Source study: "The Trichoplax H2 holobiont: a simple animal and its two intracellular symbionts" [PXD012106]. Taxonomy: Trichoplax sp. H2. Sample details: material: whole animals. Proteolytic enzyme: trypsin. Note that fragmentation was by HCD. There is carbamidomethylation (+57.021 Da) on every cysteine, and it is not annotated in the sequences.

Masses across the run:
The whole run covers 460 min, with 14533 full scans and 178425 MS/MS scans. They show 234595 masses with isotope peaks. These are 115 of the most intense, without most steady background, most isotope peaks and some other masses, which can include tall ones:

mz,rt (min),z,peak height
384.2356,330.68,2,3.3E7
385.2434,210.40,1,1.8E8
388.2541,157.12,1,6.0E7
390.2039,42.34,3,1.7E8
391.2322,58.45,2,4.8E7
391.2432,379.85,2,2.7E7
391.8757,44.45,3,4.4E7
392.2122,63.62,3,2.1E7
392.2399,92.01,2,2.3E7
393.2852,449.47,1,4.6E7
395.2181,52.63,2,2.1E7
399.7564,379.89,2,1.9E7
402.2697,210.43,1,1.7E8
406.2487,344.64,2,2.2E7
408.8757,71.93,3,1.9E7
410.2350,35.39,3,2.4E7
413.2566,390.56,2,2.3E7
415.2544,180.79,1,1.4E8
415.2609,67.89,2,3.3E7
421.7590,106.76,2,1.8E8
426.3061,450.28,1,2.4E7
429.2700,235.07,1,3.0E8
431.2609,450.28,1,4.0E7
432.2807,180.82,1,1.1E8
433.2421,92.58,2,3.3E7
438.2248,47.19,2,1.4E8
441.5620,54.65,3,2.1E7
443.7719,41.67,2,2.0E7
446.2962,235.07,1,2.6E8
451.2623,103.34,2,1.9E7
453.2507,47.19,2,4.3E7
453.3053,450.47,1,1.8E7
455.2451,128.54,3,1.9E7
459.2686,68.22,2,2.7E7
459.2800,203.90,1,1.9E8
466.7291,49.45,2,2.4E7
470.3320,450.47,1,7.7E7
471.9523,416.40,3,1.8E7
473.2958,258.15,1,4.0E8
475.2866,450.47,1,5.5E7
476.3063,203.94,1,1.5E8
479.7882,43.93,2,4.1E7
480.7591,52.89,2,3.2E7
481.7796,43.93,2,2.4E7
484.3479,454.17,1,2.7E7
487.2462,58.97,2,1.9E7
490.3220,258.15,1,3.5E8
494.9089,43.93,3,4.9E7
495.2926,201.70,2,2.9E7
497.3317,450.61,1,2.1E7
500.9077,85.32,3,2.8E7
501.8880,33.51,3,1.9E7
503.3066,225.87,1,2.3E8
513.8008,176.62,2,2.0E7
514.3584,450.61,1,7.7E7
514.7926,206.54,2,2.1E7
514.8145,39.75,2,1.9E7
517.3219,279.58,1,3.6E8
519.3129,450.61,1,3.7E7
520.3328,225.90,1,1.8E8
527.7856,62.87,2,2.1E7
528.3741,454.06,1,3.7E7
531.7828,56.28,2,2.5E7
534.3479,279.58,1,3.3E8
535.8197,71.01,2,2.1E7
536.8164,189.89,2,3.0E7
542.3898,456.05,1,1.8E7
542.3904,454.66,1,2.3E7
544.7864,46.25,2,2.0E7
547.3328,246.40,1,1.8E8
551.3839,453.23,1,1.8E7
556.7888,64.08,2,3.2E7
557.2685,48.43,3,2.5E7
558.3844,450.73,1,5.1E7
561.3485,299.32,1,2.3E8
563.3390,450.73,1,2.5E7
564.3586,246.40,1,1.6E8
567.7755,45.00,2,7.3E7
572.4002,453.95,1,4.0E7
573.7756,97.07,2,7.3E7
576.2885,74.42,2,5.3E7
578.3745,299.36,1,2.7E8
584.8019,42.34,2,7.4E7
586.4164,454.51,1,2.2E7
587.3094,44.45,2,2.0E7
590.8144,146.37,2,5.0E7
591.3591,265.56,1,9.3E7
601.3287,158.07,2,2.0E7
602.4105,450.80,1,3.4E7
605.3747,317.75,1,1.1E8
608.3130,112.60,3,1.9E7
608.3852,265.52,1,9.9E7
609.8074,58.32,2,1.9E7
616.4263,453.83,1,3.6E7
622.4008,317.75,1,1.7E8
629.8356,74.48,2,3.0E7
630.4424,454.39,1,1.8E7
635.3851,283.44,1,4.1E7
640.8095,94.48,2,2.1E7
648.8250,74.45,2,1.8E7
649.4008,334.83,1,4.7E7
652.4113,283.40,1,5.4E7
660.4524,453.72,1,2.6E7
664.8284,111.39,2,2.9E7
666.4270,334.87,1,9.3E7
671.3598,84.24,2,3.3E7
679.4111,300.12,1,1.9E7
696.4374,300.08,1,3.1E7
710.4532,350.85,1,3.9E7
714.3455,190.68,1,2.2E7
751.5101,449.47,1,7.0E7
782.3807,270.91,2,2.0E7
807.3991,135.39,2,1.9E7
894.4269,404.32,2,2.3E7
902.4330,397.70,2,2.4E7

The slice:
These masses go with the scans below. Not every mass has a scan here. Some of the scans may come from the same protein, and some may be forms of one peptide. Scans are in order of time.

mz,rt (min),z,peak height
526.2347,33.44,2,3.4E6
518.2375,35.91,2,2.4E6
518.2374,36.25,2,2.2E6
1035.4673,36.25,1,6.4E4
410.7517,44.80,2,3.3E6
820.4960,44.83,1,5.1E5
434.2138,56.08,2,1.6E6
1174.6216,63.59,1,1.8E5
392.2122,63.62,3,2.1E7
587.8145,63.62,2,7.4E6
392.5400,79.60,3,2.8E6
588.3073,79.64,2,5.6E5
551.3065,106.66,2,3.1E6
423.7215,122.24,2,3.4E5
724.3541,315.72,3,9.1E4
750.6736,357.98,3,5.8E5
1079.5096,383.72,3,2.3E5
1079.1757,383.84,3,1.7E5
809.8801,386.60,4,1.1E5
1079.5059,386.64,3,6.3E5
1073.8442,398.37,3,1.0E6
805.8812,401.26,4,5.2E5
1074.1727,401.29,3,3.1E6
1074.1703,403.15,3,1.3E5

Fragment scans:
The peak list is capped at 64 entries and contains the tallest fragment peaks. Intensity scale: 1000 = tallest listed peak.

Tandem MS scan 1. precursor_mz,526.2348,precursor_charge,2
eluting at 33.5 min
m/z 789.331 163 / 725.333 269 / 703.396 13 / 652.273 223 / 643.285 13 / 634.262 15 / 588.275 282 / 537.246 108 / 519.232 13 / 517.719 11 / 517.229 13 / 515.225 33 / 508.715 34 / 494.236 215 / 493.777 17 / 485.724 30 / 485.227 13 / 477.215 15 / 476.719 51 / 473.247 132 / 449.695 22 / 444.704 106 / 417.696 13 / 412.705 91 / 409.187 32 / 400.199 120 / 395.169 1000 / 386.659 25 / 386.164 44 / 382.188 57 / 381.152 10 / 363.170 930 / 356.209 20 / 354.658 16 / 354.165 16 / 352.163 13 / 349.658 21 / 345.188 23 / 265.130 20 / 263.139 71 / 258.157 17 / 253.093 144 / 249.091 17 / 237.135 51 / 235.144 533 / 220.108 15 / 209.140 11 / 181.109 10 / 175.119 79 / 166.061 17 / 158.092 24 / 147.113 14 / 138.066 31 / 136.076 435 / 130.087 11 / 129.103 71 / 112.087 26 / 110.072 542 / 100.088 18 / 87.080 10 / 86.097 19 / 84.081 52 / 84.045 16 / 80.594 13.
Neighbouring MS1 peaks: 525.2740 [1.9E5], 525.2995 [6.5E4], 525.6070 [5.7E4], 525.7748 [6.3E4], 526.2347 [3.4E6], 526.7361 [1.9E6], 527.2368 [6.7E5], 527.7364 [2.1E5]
Top candidate: YVHDQSM[Oxidation]R - 0.99
Source protein: Metallo-beta-lactamase domain-containing protein (TRIADDRAFT_37642, B3RTI2, Trichoplax adhaerens)
Ion assignments:
* 84.045 = immonium Q-NH3
* 110.072 = immonium H
* 112.087 = immonium R-NH3
* 136.076 = immonium Y
* 158.092 = y1-NH3
* 175.119 = y1
* 209.140 = int. VH-CO
* 235.144 = a2
* 237.135 = int. VH
* 253.093 = int. HD
* 258.157 = y2-CH4SO
* 263.139 = b2
* 345.188 = y3-CH4SO
* 352.163 = int. VHD
* 363.170 = y6-CH4SO²⁺
* 381.152 = int. HDQ
* 382.188 = b3-H2O
* 386.164 = y6-H2O²⁺
* 386.659 = y6-NH3²⁺
* 395.169 = y6²⁺
* 400.199 = b3
* 409.187 = y3
* 412.705 = y7-CH4SO²⁺
* 444.704 = y7²⁺
* 473.247 = y4-CH4SO
* 494.236 = p-CH4SO²⁺
* 515.225 = b4
* 517.229 = p-H2O²⁺
* 517.719 = p-NH3²⁺
* 519.232 = y4-H2O
* 537.246 = y4
* 588.275 = y5-CH4SO
* 634.262 = y5-H2O
* 643.285 = b5
* 652.273 = y5
* 725.333 = y6-CH4SO
* 789.331 = y6

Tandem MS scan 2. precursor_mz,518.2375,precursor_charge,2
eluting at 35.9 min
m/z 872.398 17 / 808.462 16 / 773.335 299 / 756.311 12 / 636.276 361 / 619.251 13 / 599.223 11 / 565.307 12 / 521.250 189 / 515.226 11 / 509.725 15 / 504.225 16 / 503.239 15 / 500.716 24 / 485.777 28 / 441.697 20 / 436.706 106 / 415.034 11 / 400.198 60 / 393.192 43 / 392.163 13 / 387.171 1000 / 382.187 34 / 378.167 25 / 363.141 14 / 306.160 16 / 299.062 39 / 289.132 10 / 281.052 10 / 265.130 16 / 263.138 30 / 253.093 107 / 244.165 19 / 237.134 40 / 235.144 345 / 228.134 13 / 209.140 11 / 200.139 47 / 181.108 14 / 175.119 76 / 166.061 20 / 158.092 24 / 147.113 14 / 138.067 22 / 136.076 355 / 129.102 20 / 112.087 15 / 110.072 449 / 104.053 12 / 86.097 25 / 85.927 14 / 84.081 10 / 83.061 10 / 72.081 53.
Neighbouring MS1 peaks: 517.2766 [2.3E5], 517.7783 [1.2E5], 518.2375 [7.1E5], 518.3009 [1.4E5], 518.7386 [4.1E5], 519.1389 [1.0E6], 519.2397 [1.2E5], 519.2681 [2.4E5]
Against scan 1, this peptide measures about 15.99 Da lighter. Recurring here: scan 1's b2, b3, b4 and y1. Moved by the same mass, divided by the ion's charge: that scan's y3 to 393.192, y4 to 521.250, y5 to 636.276, y6 to 773.335, y6²⁺ to 387.171.
Top candidate: YVHDQSMR - 0.99
Source protein: Metallo-beta-lactamase domain-containing protein (TRIADDRAFT_37642, B3RTI2, Trichoplax adhaerens)
Ion assignments:
* 72.081 = immonium V
* 104.053 = immonium M
* 110.072 = immonium H
* 112.087 = immonium R-NH3
* 136.076 = immonium Y
* 158.092 = y1-NH3
* 175.119 = y1
* 209.140 = int. VH-CO
* 235.144 = a2
* 237.134 = int. VH
* 253.093 = int. HD
* 263.138 = b2
* 289.132 = y2-NH3
* 306.160 = y2
* 378.167 = y6-H2O²⁺
* 382.187 = b3-H2O
* 387.171 = y6²⁺
* 393.192 = y3
* 400.198 = b3
* 436.706 = y7²⁺
* 503.239 = y4-H2O
* 504.225 = y4-NH3
* 509.725 = p-NH3²⁺
* 515.226 = b4
* 521.250 = y4
* 619.251 = y5-NH3
* 636.276 = y5
* 756.311 = y6-NH3
* 773.335 = y6
* 872.398 = y7

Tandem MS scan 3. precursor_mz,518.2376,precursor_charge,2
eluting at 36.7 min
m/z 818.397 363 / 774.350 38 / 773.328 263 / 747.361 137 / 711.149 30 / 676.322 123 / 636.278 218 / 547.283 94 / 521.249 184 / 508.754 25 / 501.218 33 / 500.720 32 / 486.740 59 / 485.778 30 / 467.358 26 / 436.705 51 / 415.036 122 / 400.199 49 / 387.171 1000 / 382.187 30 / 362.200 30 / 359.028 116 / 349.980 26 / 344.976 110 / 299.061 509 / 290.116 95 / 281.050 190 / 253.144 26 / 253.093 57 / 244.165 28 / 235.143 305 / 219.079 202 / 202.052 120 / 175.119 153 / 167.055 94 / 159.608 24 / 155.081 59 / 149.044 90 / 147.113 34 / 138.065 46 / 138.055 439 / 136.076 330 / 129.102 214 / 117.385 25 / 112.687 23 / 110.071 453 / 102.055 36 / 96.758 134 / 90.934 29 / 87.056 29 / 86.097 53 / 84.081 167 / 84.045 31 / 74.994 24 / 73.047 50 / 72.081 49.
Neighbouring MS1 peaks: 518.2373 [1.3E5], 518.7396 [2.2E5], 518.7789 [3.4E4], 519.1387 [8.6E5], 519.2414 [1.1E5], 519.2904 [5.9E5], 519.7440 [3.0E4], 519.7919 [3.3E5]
The same precursor as scan 2. The peaks in common include scan 2's b3, y1, y4, y5, y6, y6²⁺ and y7²⁺.
Top candidate: YVHDQSMR - 0.98
Source protein: Metallo-beta-lactamase domain-containing protein (TRIADDRAFT_37642, B3RTI2, Trichoplax adhaerens)
Ion assignments:
* 72.081 = immonium V
* 84.045 = immonium Q-NH3
* 110.071 = immonium H
* 136.076 = immonium Y
* 175.119 = y1
* 235.143 = a2
* 253.093 = int. HD
* 382.187 = b3-H2O
* 387.171 = y6²⁺
* 400.199 = b3
* 436.705 = y7²⁺
* 521.249 = y4
* 636.278 = y5
* 773.328 = y6
Further peaks fit a co-eluting peptide: AM[Oxidation]AAEAEATR/2 at m/z 518.74, with b2 219.079, b3 290.116, y5 547.283, y6 676.322, y7 747.361, y8 818.397

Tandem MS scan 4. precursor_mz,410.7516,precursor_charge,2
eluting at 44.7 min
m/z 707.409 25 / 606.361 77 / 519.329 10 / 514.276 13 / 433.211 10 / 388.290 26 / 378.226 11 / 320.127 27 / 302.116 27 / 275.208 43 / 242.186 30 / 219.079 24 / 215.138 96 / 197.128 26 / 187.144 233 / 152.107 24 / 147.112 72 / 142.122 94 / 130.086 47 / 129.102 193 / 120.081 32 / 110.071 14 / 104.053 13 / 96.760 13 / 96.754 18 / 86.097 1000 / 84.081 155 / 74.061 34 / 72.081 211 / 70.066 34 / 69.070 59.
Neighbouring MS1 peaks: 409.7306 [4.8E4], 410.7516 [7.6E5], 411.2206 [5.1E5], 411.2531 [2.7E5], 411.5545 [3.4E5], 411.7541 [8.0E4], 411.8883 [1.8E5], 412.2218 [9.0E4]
Top candidate: ITSMIKK - 0.99
Source protein: Metallo-beta-lactamase domain-containing protein (TRIADDRAFT_37642, B3RTI2, Trichoplax adhaerens)
Ion assignments:
* 74.061 = immonium T
* 84.081 = immonium K-NH3
* 86.097 = immonium L/I
* 104.053 = immonium M
* 129.102 = y1-H2O
* 130.086 = y1-NH3
* 147.112 = y1
* 187.144 = a2
* 197.128 = b2-H2O
* 215.138 = b2
* 219.079 = int. SM
* 242.186 = int. IK
* 275.208 = y2
* 302.116 = int. TSM-H2O
* 320.127 = int. TSM
* 388.290 = y3
* 433.211 = b4
* 519.329 = y4
* 606.361 = y5
* 707.409 = y6

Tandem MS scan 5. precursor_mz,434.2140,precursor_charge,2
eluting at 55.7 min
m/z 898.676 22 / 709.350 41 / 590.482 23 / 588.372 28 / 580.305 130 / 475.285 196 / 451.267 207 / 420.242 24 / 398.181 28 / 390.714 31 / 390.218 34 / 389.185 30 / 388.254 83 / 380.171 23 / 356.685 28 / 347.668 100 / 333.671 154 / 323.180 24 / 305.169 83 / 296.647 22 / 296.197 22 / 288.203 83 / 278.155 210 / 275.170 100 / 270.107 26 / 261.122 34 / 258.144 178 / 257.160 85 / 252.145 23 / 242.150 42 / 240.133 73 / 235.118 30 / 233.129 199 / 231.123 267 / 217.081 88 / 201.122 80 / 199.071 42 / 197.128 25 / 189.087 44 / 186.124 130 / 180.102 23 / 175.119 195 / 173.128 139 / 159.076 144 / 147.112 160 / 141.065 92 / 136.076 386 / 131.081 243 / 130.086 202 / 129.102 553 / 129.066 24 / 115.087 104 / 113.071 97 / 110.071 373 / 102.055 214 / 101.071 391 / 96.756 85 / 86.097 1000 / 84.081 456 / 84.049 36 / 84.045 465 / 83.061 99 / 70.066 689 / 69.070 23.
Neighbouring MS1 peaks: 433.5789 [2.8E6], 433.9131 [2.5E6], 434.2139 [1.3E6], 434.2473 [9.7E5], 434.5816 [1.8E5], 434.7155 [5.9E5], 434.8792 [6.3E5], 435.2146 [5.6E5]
Top candidate: ASEEYLR - 0.98
Source protein: Metallo-beta-lactamase domain-containing protein (TRIADDRAFT_37642, B3RTI2, Trichoplax adhaerens)
Ion assignments:
* 84.045 = immonium E-H2O
* 86.097 = immonium L/I
* 102.055 = immonium E
* 131.081 = a2
* 136.076 = immonium Y
* 141.065 = b2-H2O
* 159.076 = b2
* 175.119 = y1
* 270.107 = b3-H2O
* 288.203 = y2
* 451.267 = y3
* 580.305 = y4
* 709.350 = y5

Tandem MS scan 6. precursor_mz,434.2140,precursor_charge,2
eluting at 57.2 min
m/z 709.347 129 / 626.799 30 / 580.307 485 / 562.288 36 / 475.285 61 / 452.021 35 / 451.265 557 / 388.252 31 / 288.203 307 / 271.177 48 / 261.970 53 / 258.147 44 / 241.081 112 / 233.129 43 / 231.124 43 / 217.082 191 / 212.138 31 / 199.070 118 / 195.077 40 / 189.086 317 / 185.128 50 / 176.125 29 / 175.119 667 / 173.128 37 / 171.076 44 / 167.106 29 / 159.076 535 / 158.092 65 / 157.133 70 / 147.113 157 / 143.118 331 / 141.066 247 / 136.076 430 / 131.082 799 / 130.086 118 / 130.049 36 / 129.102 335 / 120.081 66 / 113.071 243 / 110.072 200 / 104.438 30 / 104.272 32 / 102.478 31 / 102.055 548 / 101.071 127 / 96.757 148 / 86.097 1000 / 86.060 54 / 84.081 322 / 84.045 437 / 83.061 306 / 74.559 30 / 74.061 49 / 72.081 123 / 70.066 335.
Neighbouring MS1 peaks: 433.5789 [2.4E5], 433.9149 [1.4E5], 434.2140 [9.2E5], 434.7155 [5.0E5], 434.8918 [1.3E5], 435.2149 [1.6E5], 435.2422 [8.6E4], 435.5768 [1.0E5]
The same precursor as scan 5, but 2 min later. Recurring here: scan 5's b2, y1, y2, y3, y4 and y5.
Top candidate: ASEEYLR - 0.99
Source protein: Metallo-beta-lactamase domain-containing protein (TRIADDRAFT_37642, B3RTI2, Trichoplax adhaerens)
Ion assignments:
* 84.045 = immonium E-H2O
* 86.097 = immonium L/I
* 102.055 = immonium E
* 131.082 = a2
* 136.076 = immonium Y
* 141.066 = b2-H2O
* 158.092 = y1-NH3
* 159.076 = b2
* 175.119 = y1
* 189.086 = int. SE-CO
* 199.070 = int. SE-H2O
* 217.082 = int. SE
* 271.177 = y2-NH3
* 288.203 = y2
* 451.265 = y3
* 580.307 = y4
* 709.347 = y5

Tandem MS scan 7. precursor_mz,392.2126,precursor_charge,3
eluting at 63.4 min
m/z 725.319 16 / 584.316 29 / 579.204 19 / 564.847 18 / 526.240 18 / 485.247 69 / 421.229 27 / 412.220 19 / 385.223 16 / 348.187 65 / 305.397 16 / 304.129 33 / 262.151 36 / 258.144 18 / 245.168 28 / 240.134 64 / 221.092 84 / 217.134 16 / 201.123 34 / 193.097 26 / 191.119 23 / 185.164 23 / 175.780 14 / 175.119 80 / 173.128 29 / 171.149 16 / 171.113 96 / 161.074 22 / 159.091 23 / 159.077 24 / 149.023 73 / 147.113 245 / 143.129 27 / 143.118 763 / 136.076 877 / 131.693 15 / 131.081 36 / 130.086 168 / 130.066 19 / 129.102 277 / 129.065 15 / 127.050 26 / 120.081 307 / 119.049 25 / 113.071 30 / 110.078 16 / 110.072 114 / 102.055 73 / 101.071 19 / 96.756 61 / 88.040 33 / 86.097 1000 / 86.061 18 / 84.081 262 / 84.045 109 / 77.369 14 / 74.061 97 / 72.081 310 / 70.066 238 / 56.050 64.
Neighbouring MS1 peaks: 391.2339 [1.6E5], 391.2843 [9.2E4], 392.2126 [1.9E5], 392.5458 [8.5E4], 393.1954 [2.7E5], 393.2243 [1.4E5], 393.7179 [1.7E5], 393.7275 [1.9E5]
Top candidate: GLYGTVVHNSK - 0.98
Source protein: Metallo-beta-lactamase domain-containing protein (TRIADDRAFT_37642, B3RTI2, Trichoplax adhaerens)
Ion assignments:
* 72.081 = immonium V
* 74.061 = y1²⁺
* 84.081 = immonium K-NH3
* 86.097 = immonium L/I
* 110.072 = immonium H
* 129.102 = y1-H2O
* 130.086 = y1-NH3
* 131.081 = int. GT-CO
* 136.076 = immonium Y
* 143.118 = a2
* 147.113 = y1
* 159.077 = int. GT
* 171.113 = b2
* 173.128 = int. TV-CO
* 193.097 = int. YG-CO
* 201.123 = int. TV
* 221.092 = int. YG
* 240.134 = int. GTV-H2O
* 258.144 = int. GTV
* 348.187 = y3
* 412.220 = y8-H2O²⁺
* 421.229 = y8²⁺
* 485.247 = y4
* 584.316 = y5

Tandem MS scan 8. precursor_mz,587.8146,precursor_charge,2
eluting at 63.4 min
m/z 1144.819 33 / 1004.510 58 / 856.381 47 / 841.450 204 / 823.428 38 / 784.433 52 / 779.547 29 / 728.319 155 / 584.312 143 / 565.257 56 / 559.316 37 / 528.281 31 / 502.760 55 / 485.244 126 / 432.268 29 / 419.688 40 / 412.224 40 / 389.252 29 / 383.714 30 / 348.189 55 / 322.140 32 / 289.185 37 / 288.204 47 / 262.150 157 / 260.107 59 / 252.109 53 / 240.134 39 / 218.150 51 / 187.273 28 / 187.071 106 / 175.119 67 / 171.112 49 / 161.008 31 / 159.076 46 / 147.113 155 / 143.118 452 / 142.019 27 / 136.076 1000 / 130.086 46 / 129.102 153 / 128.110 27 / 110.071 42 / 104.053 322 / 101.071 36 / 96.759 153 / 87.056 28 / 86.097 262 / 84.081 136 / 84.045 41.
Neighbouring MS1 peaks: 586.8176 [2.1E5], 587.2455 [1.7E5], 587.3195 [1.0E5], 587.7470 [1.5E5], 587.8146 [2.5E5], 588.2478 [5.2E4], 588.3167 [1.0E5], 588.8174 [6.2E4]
Same neutral mass as scan 7, in a different charge state and at about the same time. Recurring here: scan 7's b2, y1, y3, y4 and y5.
Top candidate: GLYGTVVHNSK - 0.99
Source protein: Metallo-beta-lactamase domain-containing protein (TRIADDRAFT_37642, B3RTI2, Trichoplax adhaerens)
Ion assignments:
* 84.081 = immonium K-NH3
* 86.097 = immonium L/I
* 87.056 = immonium N
* 110.071 = immonium H
* 129.102 = y1-H2O
* 130.086 = y1-NH3
* 136.076 = immonium Y
* 143.118 = a2
* 147.113 = y1
* 159.076 = int. GT
* 171.112 = b2
* 252.109 = int. HN
* 322.140 = int. YGT
* 348.189 = y3
* 383.714 = y7-H2O²⁺
* 412.224 = y8-H2O²⁺
* 485.244 = y4
* 502.760 = y9²⁺
* 584.312 = y5
* 784.433 = y7
* 823.428 = y8-H2O
* 841.450 = y8
* 1004.510 = y9

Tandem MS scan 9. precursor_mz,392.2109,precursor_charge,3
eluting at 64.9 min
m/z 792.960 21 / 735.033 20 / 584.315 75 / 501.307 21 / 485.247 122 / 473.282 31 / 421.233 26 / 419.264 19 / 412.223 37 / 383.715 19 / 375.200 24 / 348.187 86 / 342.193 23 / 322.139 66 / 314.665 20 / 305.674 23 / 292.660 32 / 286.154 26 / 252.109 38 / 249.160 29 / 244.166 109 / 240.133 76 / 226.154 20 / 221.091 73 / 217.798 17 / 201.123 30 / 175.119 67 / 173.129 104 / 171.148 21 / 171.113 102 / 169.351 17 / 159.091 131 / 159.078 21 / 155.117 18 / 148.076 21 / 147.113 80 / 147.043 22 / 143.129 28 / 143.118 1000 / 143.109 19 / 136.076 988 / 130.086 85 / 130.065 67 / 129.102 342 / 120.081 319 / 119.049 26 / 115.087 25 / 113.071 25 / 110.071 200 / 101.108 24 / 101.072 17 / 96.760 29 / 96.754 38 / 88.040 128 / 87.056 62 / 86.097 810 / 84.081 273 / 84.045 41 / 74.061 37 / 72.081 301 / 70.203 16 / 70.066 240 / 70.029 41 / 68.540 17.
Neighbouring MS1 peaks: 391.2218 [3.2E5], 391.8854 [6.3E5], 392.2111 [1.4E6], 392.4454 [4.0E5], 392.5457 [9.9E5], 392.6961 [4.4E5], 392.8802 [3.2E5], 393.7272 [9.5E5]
Same neutral mass as scan 8, in a different charge state. Recurring here: scan 8's b2, y1, y3, y4 and y5.
Top candidate: GLYGTVVHNSK - 0.99
Source protein: Metallo-beta-lactamase domain-containing protein (TRIADDRAFT_37642, B3RTI2, Trichoplax adhaerens)
Ion assignments:
* 72.081 = immonium V
* 74.061 = y1²⁺
* 84.081 = immonium K-NH3
* 86.097 = immonium L/I
* 87.056 = immonium N
* 101.108 = immonium K
* 110.071 = immonium H
* 129.102 = y1-H2O
* 130.086 = y1-NH3
* 136.076 = immonium Y
* 143.118 = a2
* 147.113 = y1
* 159.078 = int. GT
* 171.113 = b2
* 173.129 = int. TV-CO
* 201.123 = int. TV
* 221.091 = int. YG
* 252.109 = int. HN
* 292.660 = y5²⁺
* 322.139 = int. YGT
* 342.193 = y6²⁺
* 348.187 = y3
* 383.715 = y7-H2O²⁺
* 412.223 = y8-H2O²⁺
* 421.233 = y8²⁺
* 485.247 = y4
* 584.315 = y5

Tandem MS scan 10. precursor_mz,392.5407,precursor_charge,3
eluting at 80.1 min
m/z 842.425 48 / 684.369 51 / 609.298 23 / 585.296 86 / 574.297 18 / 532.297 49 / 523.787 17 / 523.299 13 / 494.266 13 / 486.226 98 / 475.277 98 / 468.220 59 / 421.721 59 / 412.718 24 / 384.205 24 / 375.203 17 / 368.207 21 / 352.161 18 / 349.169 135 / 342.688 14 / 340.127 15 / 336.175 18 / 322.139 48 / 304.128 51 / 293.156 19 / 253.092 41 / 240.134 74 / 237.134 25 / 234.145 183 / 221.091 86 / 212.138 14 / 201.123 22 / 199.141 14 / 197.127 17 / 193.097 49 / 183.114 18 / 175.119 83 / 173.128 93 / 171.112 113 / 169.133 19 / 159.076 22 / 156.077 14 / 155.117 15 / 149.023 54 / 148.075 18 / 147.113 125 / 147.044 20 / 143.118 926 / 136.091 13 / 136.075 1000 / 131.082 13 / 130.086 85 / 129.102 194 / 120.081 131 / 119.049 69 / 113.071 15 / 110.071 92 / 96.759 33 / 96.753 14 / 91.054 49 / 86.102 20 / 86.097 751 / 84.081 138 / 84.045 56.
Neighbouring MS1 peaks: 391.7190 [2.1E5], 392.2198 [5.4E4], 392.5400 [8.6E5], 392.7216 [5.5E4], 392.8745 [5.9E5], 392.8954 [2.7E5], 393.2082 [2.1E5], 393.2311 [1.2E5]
Compared with scan 7, the neutral mass is about 0.98 Da heavier. Shared peaks include scan 7's b2 and y1. Moved by the same mass, divided by the ion's charge: that scan's y3 to 349.169, y4 to 486.226, y5 to 585.296, y8²⁺ to 421.721.
Top candidate: GLYGTVVHN[Deamidated]SK - 0.99
Source protein: Metallo-beta-lactamase domain-containing protein (TRIADDRAFT_37642, B3RTI2, Trichoplax adhaerens)
Ion assignments:
* 84.081 = immonium K-NH3
* 86.097 = immonium L/I
* 110.071 = immonium H
* 129.102 = y1-H2O
* 130.086 = y1-NH3
* 131.082 = int. GT-CO
* 136.075 = immonium Y
* 143.118 = a2
* 147.113 = y1
* 159.076 = int. GT
* 171.112 = b2
* 173.128 = int. TV-CO
* 183.114 = int. TV-H2O
* 193.097 = int. YG-CO
* 201.123 = int. TV
* 221.091 = int. YG
* 234.145 = y2
* 237.134 = int. VH
* 253.092 = int. HN[Deamidated]
* 293.156 = y5²⁺
* 304.128 = int. YGT-H2O
* 322.139 = int. YGT
* 340.127 = int. HN[Deamidated]S
* 342.688 = y6²⁺
* 349.169 = y3
* 352.161 = int. VHN[Deamidated]
* 384.205 = y7-H2O²⁺
* 412.718 = y8-H2O²⁺
* 421.721 = y8²⁺
* 468.220 = y4-H2O
* 486.226 = y4
* 585.296 = y5
* 684.369 = y6
* 842.425 = y8

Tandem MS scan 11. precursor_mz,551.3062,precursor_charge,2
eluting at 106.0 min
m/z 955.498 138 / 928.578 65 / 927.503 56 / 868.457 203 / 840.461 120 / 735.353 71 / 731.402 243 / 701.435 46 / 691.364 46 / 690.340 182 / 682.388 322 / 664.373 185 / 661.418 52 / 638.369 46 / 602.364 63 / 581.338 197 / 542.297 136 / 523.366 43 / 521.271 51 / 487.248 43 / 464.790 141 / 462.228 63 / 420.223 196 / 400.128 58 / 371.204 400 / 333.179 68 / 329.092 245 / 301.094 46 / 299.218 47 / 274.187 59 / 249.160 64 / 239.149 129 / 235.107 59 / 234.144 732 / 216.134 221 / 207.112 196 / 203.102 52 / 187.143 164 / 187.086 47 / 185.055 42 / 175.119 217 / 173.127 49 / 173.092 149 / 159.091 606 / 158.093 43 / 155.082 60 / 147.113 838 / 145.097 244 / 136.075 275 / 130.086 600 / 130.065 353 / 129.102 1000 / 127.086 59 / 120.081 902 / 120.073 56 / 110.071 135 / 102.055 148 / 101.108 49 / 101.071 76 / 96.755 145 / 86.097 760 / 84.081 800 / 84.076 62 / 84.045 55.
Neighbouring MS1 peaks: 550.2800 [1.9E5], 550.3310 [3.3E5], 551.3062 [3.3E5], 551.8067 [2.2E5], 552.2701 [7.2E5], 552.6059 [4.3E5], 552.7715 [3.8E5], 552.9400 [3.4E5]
Top candidate: VRDPLTWSK - 0.99
Source protein: Metallo-beta-lactamase domain-containing protein (TRIADDRAFT_37642, B3RTI2, Trichoplax adhaerens)
Ion assignments:
* 84.081 = immonium K-NH3
* 86.097 = immonium L/I
* 101.108 = immonium K
* 129.102 = y1-H2O
* 130.086 = y1-NH3
* 147.113 = y1
* 159.091 = immonium W
* 216.134 = y2-H2O
* 234.144 = y2
* 239.149 = b2-NH3
* 371.204 = b3
* 420.223 = y3
* 521.271 = y4
* 542.297 = p-H2O²⁺
* 581.338 = b5
* 664.373 = b6-H2O
* 682.388 = b6
* 731.402 = y6
* 868.457 = b7
* 927.503 = a8
* 955.498 = b8

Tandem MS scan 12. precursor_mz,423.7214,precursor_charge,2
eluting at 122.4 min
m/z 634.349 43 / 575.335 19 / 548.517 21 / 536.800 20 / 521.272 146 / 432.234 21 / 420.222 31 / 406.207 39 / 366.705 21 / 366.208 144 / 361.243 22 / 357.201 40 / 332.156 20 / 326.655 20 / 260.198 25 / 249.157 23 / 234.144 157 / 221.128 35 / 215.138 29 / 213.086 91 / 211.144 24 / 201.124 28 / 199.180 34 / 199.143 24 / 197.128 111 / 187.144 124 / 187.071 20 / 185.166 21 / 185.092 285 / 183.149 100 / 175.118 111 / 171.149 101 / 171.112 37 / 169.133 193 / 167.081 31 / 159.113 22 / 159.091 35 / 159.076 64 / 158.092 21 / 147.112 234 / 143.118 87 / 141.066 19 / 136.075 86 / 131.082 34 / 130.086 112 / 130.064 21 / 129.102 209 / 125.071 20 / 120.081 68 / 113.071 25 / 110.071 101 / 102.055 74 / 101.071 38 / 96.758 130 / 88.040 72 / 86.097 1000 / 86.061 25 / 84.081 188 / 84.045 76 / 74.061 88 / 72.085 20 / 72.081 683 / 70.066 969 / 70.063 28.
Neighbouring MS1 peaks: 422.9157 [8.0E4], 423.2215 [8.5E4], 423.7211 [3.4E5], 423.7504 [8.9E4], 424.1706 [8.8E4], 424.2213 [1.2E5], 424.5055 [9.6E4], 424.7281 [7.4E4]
Relative to scan 11, the neutral mass is about 255.17 Da lighter. Shared peaks include scan 11's y1, y2, y3 and y4.
Top candidate: DPLTWSK - 0.99
Source protein: Metallo-beta-lactamase domain-containing protein (TRIADDRAFT_37642, B3RTI2, Trichoplax adhaerens)
Ion assignments:
* 70.066 = immonium P
* 74.061 = immonium T
* 84.081 = immonium K-NH3
* 86.097 = immonium L/I
* 88.040 = a1
* 129.102 = y1-H2O
* 130.086 = y1-NH3
* 147.112 = y1
* 159.091 = immonium W
* 183.149 = int. PL-CO
* 185.092 = a2
* 187.144 = int. LT-CO
* 197.128 = int. LT-H2O
* 211.144 = int. PL
* 213.086 = b2
* 215.138 = int. LT
* 234.144 = y2
* 357.201 = y6-H2O²⁺
* 366.208 = y6²⁺
* 420.222 = y3
* 521.272 = y4
* 634.349 = y5

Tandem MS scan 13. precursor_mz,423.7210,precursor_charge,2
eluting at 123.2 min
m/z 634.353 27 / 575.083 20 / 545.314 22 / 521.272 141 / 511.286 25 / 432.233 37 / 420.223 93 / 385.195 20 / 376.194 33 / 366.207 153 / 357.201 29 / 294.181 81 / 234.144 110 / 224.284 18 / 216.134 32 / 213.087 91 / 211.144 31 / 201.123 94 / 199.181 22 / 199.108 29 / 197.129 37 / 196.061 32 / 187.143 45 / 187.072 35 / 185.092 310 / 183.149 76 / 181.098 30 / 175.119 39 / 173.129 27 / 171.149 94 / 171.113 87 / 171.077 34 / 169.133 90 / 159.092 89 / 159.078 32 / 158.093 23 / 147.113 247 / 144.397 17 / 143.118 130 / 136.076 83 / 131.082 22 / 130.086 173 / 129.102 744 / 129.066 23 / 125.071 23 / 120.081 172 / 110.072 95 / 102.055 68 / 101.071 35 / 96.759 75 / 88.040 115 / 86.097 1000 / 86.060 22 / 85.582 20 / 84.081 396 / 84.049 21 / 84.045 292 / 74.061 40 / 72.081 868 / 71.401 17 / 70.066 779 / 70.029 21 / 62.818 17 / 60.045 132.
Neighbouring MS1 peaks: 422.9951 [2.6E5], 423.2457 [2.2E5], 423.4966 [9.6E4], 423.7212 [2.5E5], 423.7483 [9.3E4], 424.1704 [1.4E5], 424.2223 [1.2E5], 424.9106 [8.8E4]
The same precursor as scan 12. Shared peaks include scan 12's b2, y1, y2, y3, y4, y5 and y6²⁺.
Top candidate: DPLTWSK - 0.99
Source protein: Metallo-beta-lactamase domain-containing protein (TRIADDRAFT_37642, B3RTI2, Trichoplax adhaerens)
Ion assignments:
* 60.045 = immonium S
* 70.066 = immonium P
* 74.061 = immonium T
* 84.081 = immonium K-NH3
* 86.097 = immonium L/I
* 88.040 = a1
* 129.102 = y1-H2O
* 130.086 = y1-NH3
* 147.113 = y1
* 159.092 = immonium W
* 183.149 = int. PL-CO
* 185.092 = a2
* 211.144 = int. PL
* 213.087 = b2
* 216.134 = y2-H2O
* 234.144 = y2
* 357.201 = y6-H2O²⁺
* 366.207 = y6²⁺
* 420.223 = y3
* 521.272 = y4
* 634.353 = y5

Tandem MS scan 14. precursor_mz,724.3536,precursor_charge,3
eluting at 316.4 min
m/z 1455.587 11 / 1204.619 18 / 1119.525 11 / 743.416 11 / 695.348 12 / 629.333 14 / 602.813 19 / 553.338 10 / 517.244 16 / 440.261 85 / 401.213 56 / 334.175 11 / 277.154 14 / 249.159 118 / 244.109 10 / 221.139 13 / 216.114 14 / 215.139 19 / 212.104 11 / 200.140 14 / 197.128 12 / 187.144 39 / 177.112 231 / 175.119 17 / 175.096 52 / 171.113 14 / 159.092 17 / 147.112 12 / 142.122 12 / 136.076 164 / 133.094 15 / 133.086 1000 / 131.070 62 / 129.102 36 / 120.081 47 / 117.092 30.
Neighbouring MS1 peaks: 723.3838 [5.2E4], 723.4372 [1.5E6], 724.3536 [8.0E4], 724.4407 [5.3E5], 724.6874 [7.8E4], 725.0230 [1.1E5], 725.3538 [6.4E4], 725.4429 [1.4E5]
Top candidate: YIGWFDANPASMHQLPPAR - 0.90
Source protein: Metallo-beta-lactamase domain-containing protein (TRIADDRAFT_37642, B3RTI2, Trichoplax adhaerens)
Ion assignments:
* 120.081 = immonium F
* 136.076 = immonium Y
* 159.092 = immonium W
* 175.119 = y1
* 249.159 = a2
* 277.154 = b2
* 334.175 = b3
* 440.261 = y4
* 553.338 = y5
* 602.813 = y11²⁺
* 695.348 = y13²⁺
* 1204.619 = y11

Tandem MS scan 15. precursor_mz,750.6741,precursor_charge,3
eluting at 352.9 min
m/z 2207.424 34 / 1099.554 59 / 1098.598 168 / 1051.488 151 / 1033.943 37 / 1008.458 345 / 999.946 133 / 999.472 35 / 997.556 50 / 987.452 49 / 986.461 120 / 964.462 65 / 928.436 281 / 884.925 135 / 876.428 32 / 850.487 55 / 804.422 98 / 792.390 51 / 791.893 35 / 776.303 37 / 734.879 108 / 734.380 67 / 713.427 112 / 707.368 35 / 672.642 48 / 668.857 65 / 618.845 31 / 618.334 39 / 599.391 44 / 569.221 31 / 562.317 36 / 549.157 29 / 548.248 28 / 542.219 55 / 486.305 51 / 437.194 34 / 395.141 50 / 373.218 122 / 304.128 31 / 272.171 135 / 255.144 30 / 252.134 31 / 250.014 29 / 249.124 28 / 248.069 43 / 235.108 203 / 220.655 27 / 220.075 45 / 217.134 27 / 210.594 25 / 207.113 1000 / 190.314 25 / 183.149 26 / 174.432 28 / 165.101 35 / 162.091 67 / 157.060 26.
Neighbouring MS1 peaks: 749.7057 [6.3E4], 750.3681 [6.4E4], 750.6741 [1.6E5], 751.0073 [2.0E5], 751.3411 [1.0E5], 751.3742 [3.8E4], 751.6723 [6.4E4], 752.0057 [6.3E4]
Top candidate: SFCSGEDMTHTFHNLLTPR - 0.99
Source protein: Metallo-beta-lactamase domain-containing protein (TRIADDRAFT_37642, B3RTI2, Trichoplax adhaerens)
Ion assignments:
* 207.113 = a2
* 220.075 = int. CS-CO
* 235.108 = b2
* 248.069 = int. CS
* 249.124 = int. TF
* 255.144 = y2-NH3
* 272.171 = y2
* 373.218 = y3
* 395.141 = b3
* 486.305 = y4
* 599.391 = y5
* 618.334 = y10²⁺
* 668.857 = y11²⁺
* 672.642 = y17³⁺
* 713.427 = y6
* 734.380 = y12²⁺
* 734.879 = y12²⁺+i
* 791.893 = y13²⁺
* 792.390 = y13²⁺+i
* 850.487 = y7
* 884.925 = y15²⁺
* 928.436 = y16²⁺
* 997.556 = y8
* 999.946 = y17-NH3²⁺
* 1008.458 = y17²⁺
* 1098.598 = y9

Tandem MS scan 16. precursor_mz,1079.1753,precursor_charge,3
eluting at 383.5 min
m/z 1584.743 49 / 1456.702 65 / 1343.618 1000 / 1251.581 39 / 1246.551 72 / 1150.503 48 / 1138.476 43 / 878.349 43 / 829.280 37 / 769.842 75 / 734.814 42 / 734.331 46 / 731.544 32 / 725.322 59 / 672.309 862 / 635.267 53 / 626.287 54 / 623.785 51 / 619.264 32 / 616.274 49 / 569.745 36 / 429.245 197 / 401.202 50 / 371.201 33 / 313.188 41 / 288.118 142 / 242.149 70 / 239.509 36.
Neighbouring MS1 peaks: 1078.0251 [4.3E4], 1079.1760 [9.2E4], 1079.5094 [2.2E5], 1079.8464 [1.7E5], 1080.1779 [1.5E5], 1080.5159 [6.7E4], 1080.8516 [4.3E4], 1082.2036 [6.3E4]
Top candidate: LANNGYTM[Oxidation]QEISEALQLPPSLANEWCNR - 0.90
Source protein: Metallo-beta-lactamase domain-containing protein (TRIADDRAFT_37642, B3RTI2, Trichoplax adhaerens)
Ion assignments:
* 242.149 = int. LQ
* 288.118 = int. SEA
* 313.188 = int. ALQ
* 401.202 = int. ISEA
* 616.274 = b6-NH3
* 623.785 = y10²⁺
* 635.267 = y4
* 672.309 = y11²⁺
* 734.331 = b7
* 878.349 = y6
* 1138.476 = b10
* 1246.551 = y10
* 1251.581 = b11
* 1343.618 = y11
* 1456.702 = y12
* 1584.743 = y13

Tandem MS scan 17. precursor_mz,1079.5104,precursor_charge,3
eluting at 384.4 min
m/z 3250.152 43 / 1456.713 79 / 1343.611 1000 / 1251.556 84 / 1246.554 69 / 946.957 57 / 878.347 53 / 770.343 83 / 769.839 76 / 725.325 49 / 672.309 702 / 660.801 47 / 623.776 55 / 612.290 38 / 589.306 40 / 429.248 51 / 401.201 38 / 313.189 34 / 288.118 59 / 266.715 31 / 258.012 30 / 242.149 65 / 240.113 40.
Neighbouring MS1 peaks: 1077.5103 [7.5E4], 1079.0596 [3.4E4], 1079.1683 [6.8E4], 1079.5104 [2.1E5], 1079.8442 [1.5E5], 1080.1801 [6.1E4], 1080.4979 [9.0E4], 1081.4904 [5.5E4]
Top candidate: LANNGYTM[Oxidation]QEISEALQLPPSLANEWCNR picked at isotope +1 - 0.60
Source protein: Metallo-beta-lactamase domain-containing protein (TRIADDRAFT_37642, B3RTI2, Trichoplax adhaerens), if the peptide is right
Ion assignments:
* 242.149 = int. LQ
* 288.118 = int. SEA
* 401.201 = int. ISEA
* 612.290 = int. PSLANE
* 623.776 = y10²⁺
* 672.309 = y11²⁺
* 878.347 = y6
* 1246.554 = y10
* 1251.556 = b11
* 1343.611 = y11
* 1456.713 = y12

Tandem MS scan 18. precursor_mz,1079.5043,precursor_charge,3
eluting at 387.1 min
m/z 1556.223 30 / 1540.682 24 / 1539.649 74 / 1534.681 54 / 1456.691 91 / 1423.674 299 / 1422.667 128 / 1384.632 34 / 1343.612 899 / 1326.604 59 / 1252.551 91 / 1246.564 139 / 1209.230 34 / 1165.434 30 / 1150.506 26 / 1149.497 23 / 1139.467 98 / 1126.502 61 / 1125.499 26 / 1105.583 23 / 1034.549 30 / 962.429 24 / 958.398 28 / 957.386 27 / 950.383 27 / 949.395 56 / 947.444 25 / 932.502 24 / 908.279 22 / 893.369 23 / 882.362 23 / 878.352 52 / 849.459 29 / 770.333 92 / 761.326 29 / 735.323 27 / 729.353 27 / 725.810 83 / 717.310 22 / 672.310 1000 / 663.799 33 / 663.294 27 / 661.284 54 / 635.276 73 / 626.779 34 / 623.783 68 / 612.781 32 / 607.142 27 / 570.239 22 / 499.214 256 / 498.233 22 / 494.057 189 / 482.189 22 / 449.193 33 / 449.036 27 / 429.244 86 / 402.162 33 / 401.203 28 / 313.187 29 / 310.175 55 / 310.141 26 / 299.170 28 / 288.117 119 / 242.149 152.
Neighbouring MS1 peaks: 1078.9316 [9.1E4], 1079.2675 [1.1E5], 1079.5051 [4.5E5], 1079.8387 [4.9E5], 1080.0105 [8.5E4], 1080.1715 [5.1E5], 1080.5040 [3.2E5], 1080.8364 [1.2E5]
Compared with scan 16, this peptide measures about 0.99 Da heavier. Recurring here: scan 16's y4, y6, y10, y10²⁺, y11, y11²⁺ and y12. Shifted by that mass: that scan's b7 to 735.323, b10 to 1139.467, b11 to 1252.551.
Top candidate: LANN[Deamidated]GYTM[Oxidation]QEISEALQLPPSLANEWCNR - 0.90
Source protein: Metallo-beta-lactamase domain-containing protein (TRIADDRAFT_37642, B3RTI2, Trichoplax adhaerens)
Ion assignments:
* 242.149 = int. LQ
* 288.117 = int. SEA
* 299.170 = b3
* 313.187 = int. ALQ
* 401.203 = int. ISEA
* 449.193 = y3
* 623.783 = y10²⁺
* 635.276 = y4
* 663.294 = y11-H2O²⁺
* 663.799 = y11-NH3²⁺
* 672.310 = y11²⁺
* 717.310 = b7-H2O
* 735.323 = b7
* 878.352 = y6
* 882.362 = b8
* 949.395 = y7
* 1139.467 = b10
* 1149.497 = y9
* 1150.506 = y9+i
* 1246.564 = y10
* 1252.551 = b11
* 1326.604 = y11-NH3
* 1343.612 = y11
* 1456.691 = y12
* 1539.649 = b14

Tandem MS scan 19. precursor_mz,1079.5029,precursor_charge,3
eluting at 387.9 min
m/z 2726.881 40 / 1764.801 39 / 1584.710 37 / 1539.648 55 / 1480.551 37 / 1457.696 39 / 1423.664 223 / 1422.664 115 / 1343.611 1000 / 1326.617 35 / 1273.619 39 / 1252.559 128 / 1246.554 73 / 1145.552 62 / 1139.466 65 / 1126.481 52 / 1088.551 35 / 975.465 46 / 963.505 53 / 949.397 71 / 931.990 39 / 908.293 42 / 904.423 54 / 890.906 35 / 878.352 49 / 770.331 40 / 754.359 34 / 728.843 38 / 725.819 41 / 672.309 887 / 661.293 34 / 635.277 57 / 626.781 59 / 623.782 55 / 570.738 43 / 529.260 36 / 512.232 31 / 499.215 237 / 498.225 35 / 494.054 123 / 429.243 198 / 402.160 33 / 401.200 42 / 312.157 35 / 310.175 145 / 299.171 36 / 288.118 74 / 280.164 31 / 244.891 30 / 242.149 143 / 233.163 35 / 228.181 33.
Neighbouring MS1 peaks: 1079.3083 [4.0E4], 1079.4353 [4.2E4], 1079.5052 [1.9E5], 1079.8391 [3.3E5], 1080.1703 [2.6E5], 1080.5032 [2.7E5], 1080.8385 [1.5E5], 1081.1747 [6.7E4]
The same precursor as scan 18. The peaks in common include scan 18's b14, y4, y6, y7, y10, y10²⁺, y11 and y11²⁺.
Top candidate: LANN[Deamidated]GYTM[Oxidation]QEISEALQLPPSLANEWCNR - 0.80
Source protein: Metallo-beta-lactamase domain-containing protein (TRIADDRAFT_37642, B3RTI2, Trichoplax adhaerens), if the peptide is right
Ion assignments:
* 242.149 = int. LQ
* 288.118 = int. SEA
* 299.171 = b3
* 401.200 = int. ISEA
* 623.782 = y10²⁺
* 635.277 = y4
* 672.309 = y11²⁺
* 728.843 = y12²⁺
* 878.352 = y6
* 949.397 = y7
* 1139.466 = b10
* 1246.554 = y10
* 1252.559 = b11
* 1343.611 = y11
* 1539.648 = b14

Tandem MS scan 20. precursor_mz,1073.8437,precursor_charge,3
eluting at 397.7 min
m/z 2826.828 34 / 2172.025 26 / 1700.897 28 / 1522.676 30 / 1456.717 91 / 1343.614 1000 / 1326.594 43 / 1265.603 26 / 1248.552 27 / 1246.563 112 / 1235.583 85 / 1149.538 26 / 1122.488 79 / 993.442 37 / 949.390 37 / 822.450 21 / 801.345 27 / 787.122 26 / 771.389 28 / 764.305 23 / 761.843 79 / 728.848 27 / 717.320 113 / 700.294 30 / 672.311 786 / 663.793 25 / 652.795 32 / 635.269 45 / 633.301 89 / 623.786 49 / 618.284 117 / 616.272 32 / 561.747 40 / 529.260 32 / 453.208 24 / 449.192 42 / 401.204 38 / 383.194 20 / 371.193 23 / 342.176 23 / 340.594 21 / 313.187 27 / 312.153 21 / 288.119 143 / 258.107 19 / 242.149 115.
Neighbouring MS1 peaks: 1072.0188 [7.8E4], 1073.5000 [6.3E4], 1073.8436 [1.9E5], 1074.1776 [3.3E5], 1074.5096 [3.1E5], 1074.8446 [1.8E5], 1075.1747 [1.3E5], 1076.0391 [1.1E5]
Compared with scan 16, the neutral mass is about 15.99 Da lighter. The peaks in common include scan 16's y4, y10, y10²⁺, y11, y11²⁺ and y12. Shifted by that mass: that scan's b10 to 1122.488, b11 to 1235.583.
Top candidate: LANNGYTMQEISEALQLPPSLANEWCNR - 0.90
Source protein: Metallo-beta-lactamase domain-containing protein (TRIADDRAFT_37642, B3RTI2, Trichoplax adhaerens)
Ion assignments:
* 242.149 = int. LQ
* 258.107 = int. QE
* 288.119 = int. SEA
* 313.187 = int. ALQ
* 371.193 = int. QEI
* 401.204 = int. ISEA
* 449.192 = y3
* 453.208 = b5-NH3
* 616.272 = b6-NH3
* 623.786 = y10²⁺
* 633.301 = b6
* 635.269 = y4
* 663.793 = y11-NH3²⁺
* 672.311 = y11²⁺
* 717.320 = b7-NH3
* 728.848 = y12²⁺
* 764.305 = y5
* 949.390 = y7
* 993.442 = b9
* 1122.488 = b10
* 1235.583 = b11
* 1246.563 = y10
* 1326.594 = y11-NH3
* 1343.614 = y11
* 1456.717 = y12
* 1522.676 = b14

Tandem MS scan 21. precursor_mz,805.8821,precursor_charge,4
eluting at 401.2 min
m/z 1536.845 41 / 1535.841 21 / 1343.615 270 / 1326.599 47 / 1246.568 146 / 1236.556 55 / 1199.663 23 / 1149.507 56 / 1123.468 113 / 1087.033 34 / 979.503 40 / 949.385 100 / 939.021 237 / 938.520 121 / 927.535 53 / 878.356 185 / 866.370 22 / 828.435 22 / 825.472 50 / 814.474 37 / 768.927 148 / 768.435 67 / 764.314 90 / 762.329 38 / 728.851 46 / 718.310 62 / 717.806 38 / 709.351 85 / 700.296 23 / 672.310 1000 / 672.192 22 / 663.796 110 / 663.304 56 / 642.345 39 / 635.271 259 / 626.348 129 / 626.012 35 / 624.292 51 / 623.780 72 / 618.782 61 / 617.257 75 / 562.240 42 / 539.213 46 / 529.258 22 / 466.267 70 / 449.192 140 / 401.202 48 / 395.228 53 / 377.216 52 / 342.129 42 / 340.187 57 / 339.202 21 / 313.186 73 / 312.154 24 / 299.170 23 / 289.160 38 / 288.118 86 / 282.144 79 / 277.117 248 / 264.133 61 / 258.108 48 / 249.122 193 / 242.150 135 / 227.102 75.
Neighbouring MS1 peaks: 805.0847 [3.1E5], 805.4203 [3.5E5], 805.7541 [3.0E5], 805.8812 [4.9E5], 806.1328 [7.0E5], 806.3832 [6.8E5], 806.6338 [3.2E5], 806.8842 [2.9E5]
Compared with scan 20, the neutral mass is about 0.99 Da heavier. Shared peaks include that scan's y4, y5, y7, y10, y10²⁺, y11, y11²⁺ and y12²⁺. Shifted by that mass: scan 20's b10 to 1123.468, b11 to 1236.556.
Top candidate: LANN[Deamidated]GYTMQEISEALQLPPSLANEWCNR - 0.90
Source protein: Metallo-beta-lactamase domain-containing protein (TRIADDRAFT_37642, B3RTI2, Trichoplax adhaerens)
Ion assignments:
* 242.150 = int. LQ
* 258.108 = int. QE
* 282.144 = b3-NH3
* 288.118 = int. SEA
* 289.160 = y2
* 299.170 = b3
* 313.186 = int. ALQ
* 339.202 = int. QLP
* 395.228 = int. LPPS
* 401.202 = int. ISEA
* 449.192 = y3
* 466.267 = int. PPSLA
* 617.257 = b6-NH3
* 623.780 = y10²⁺
* 635.271 = y4
* 663.304 = y11-H2O²⁺
* 663.796 = y11-NH3²⁺
* 672.310 = y11²⁺
* 718.310 = b7-NH3
* 728.851 = y12²⁺
* 764.314 = y5
* 866.370 = b8
* 878.356 = y6
* 949.385 = y7
* 1123.468 = b10
* 1149.507 = y9
* 1236.556 = b11
* 1246.568 = y10
* 1326.599 = y11-NH3
* 1343.615 = y11

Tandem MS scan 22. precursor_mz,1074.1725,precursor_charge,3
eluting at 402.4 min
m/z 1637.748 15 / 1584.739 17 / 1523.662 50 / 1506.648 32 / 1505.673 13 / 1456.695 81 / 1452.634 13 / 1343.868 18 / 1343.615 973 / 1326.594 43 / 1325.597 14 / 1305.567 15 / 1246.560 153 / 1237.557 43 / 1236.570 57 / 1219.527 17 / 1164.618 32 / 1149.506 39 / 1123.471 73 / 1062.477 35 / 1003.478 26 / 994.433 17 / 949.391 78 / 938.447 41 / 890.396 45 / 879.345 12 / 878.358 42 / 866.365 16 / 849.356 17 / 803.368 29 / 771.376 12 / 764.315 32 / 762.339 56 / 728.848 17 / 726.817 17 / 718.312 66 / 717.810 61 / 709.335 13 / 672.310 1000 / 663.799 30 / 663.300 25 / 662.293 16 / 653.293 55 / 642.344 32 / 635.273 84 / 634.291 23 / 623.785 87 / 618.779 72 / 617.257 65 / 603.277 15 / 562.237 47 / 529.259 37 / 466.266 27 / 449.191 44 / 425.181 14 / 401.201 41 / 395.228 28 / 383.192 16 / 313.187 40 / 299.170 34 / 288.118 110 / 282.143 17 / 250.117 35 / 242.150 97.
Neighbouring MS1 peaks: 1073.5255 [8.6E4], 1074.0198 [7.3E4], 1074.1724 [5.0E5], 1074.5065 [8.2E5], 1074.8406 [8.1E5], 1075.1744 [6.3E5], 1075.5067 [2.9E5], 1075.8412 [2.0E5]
Same neutral mass as scan 21, in a different charge state. Shared peaks include scan 21's y6, y7, y9, y10, y10²⁺, y11, y11²⁺ and y12²⁺.
Top candidate: LANN[Deamidated]GYTMQEISEALQLPPSLANEWCNR - 0.90
Source protein: Metallo-beta-lactamase domain-containing protein (TRIADDRAFT_37642, B3RTI2, Trichoplax adhaerens)
Ion assignments:
* 242.150 = int. LQ
* 282.143 = b3-NH3
* 288.118 = int. SEA
* 299.170 = b3
* 313.187 = int. ALQ
* 395.228 = int. LPPS
* 401.201 = int. ISEA
* 449.191 = y3
* 466.266 = int. PPSLA
* 617.257 = b6-NH3
* 623.785 = y10²⁺
* 634.291 = b6
* 635.273 = y4
* 663.300 = y11-H2O²⁺
* 663.799 = y11-NH3²⁺
* 672.310 = y11²⁺
* 718.312 = b7-NH3
* 728.848 = y12²⁺
* 764.315 = y5
* 866.365 = b8
* 878.358 = y6
* 949.391 = y7
* 994.433 = b9
* 1062.477 = y8
* 1123.471 = b10
* 1149.506 = y9
* 1219.527 = b11-NH3
* 1236.570 = b11
* 1246.560 = y10
* 1305.567 = b12-H2O
* 1325.597 = y11-H2O
* 1326.594 = y11-NH3
* 1343.615 = y11
* 1452.634 = b13
* 1456.695 = y12
* 1505.673 = b14-H2O
* 1506.648 = b14-NH3
* 1523.662 = b14
* 1584.739 = y13

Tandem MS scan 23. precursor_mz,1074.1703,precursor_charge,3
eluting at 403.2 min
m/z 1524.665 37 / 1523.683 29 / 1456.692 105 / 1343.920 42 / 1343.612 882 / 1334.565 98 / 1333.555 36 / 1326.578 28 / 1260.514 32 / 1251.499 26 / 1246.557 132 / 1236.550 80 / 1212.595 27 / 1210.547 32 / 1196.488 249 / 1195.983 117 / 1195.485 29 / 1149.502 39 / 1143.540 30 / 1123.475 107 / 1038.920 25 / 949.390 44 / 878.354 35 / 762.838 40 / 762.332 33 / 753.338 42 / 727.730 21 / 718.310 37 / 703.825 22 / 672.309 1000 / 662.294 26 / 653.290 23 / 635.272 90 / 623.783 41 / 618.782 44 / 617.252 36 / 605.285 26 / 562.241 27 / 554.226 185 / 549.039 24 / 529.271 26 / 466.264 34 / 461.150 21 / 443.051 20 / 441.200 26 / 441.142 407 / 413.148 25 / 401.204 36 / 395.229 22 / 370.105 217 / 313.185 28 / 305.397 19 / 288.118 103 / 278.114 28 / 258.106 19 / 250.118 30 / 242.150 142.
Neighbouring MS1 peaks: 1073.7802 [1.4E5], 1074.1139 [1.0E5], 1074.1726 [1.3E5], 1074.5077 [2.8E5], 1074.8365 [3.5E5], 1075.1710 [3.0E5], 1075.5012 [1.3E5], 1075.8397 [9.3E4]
Same precursor as scan 22. Shared peaks include that scan's y6, y7, y9, y10, y10²⁺, y11, y11²⁺ and y12.
Top candidate: LANN[Deamidated]GYTMQEISEALQLPPSLANEWCNR - 0.70; else LAN[Deamidated]NGYTMQEISEALQLPPSLANEWCNR - 0.15
The site of the modification is ambiguous.
Source protein: Metallo-beta-lactamase domain-containing protein (TRIADDRAFT_37642, B3RTI2, Trichoplax adhaerens)
Ion assignments for the leading candidate:
* 242.150 = int. LQ
* 258.106 = int. QE
* 288.118 = int. SEA
* 313.185 = int. ALQ
* 395.229 = int. LPPS
* 401.204 = int. ISEA
* 466.264 = int. PPSLA
* 617.252 = b6-NH3
* 623.783 = y10²⁺
* 635.272 = y4
* 672.309 = y11²⁺
* 878.354 = y6
* 949.390 = y7
* 1123.475 = b10
* 1149.502 = y9
* 1236.550 = b11
* 1246.557 = y10
* 1326.578 = y11-NH3
* 1343.612 = y11
* 1456.692 = y12

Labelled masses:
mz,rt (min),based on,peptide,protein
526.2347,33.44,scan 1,YVHDQSM[Oxidation]R,Metallo-beta-lactamase domain-containing protein (B3RTI2)
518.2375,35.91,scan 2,YVHDQSMR,Metallo-beta-lactamase domain-containing protein (B3RTI2)
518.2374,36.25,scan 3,YVHDQSMR,Metallo-beta-lactamase domain-containing protein (B3RTI2)
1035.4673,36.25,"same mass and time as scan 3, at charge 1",YVHDQSMR,Metallo-beta-lactamase domain-containing protein (B3RTI2)
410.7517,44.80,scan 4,ITSMIKK,Metallo-beta-lactamase domain-containing protein (B3RTI2)
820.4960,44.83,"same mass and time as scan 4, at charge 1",ITSMIKK,Metallo-beta-lactamase domain-containing protein (B3RTI2)
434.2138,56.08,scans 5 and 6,ASEEYLR,Metallo-beta-lactamase domain-containing protein (B3RTI2)
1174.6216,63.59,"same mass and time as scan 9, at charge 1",GLYGTVVHNSK,Metallo-beta-lactamase domain-containing protein (B3RTI2)
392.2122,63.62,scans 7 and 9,GLYGTVVHNSK,Metallo-beta-lactamase domain-containing protein (B3RTI2)
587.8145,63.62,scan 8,GLYGTVVHNSK,Metallo-beta-lactamase domain-containing protein (B3RTI2)
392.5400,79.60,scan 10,GLYGTVVHN[Deamidated]SK,Metallo-beta-lactamase domain-containing protein (B3RTI2)
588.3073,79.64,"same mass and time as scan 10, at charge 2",GLYGTVVHN[Deamidated]SK,Metallo-beta-lactamase domain-containing protein (B3RTI2)
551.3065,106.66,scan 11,VRDPLTWSK,Metallo-beta-lactamase domain-containing protein (B3RTI2)
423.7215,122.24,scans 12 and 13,DPLTWSK,Metallo-beta-lactamase domain-containing protein (B3RTI2)
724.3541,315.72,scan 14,YIGWFDANPASMHQLPPAR,Metallo-beta-lactamase domain-containing protein (B3RTI2)
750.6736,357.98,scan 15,SFCSGEDMTHTFHNLLTPR,Metallo-beta-lactamase domain-containing protein (B3RTI2)
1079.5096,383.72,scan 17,LANNGYTM[Oxidation]QEISEALQLPPSLANEWCNR picked at isotope +1 (uncertain),"Metallo-beta-lactamase domain-containing protein (B3RTI2), if the peptide is right"
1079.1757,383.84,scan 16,LANNGYTM[Oxidation]QEISEALQLPPSLANEWCNR,Metallo-beta-lactamase domain-containing protein (B3RTI2)
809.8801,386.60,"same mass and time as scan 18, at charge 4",LANN[Deamidated]GYTM[Oxidation]QEISEALQLPPSLANEWCNR,Metallo-beta-lactamase domain-containing protein (B3RTI2)
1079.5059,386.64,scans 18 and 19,LANN[Deamidated]GYTM[Oxidation]QEISEALQLPPSLANEWCNR,Metallo-beta-lactamase domain-containing protein (B3RTI2)
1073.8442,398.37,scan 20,LANNGYTMQEISEALQLPPSLANEWCNR,Metallo-beta-lactamase domain-containing protein (B3RTI2)
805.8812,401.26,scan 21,LANN[Deamidated]GYTMQEISEALQLPPSLANEWCNR,Metallo-beta-lactamase domain-containing protein (B3RTI2)
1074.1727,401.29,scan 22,LANN[Deamidated]GYTMQEISEALQLPPSLANEWCNR,Metallo-beta-lactamase domain-containing protein (B3RTI2)
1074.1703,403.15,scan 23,LANN[Deamidated]GYTMQEISEALQLPPSLANEWCNR (site uncertain),Metallo-beta-lactamase domain-containing protein (B3RTI2)

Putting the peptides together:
- Scans 1, 2, 3, 4, 5, 6, 7, 8, 9, 10, 11, 12, 13, 14, 15, 16, 18, 20, 21, 22 and 23: 9 peptides of Metallo-beta-lactamase domain-containing protein (TRIADDRAFT_37642, B3RTI2, Trichoplax adhaerens). These scans cover residues 294-312, 316-324, 362-368, 375-421 and 427-452 of its 697 residues. Scans 17 and 19 may belong here too.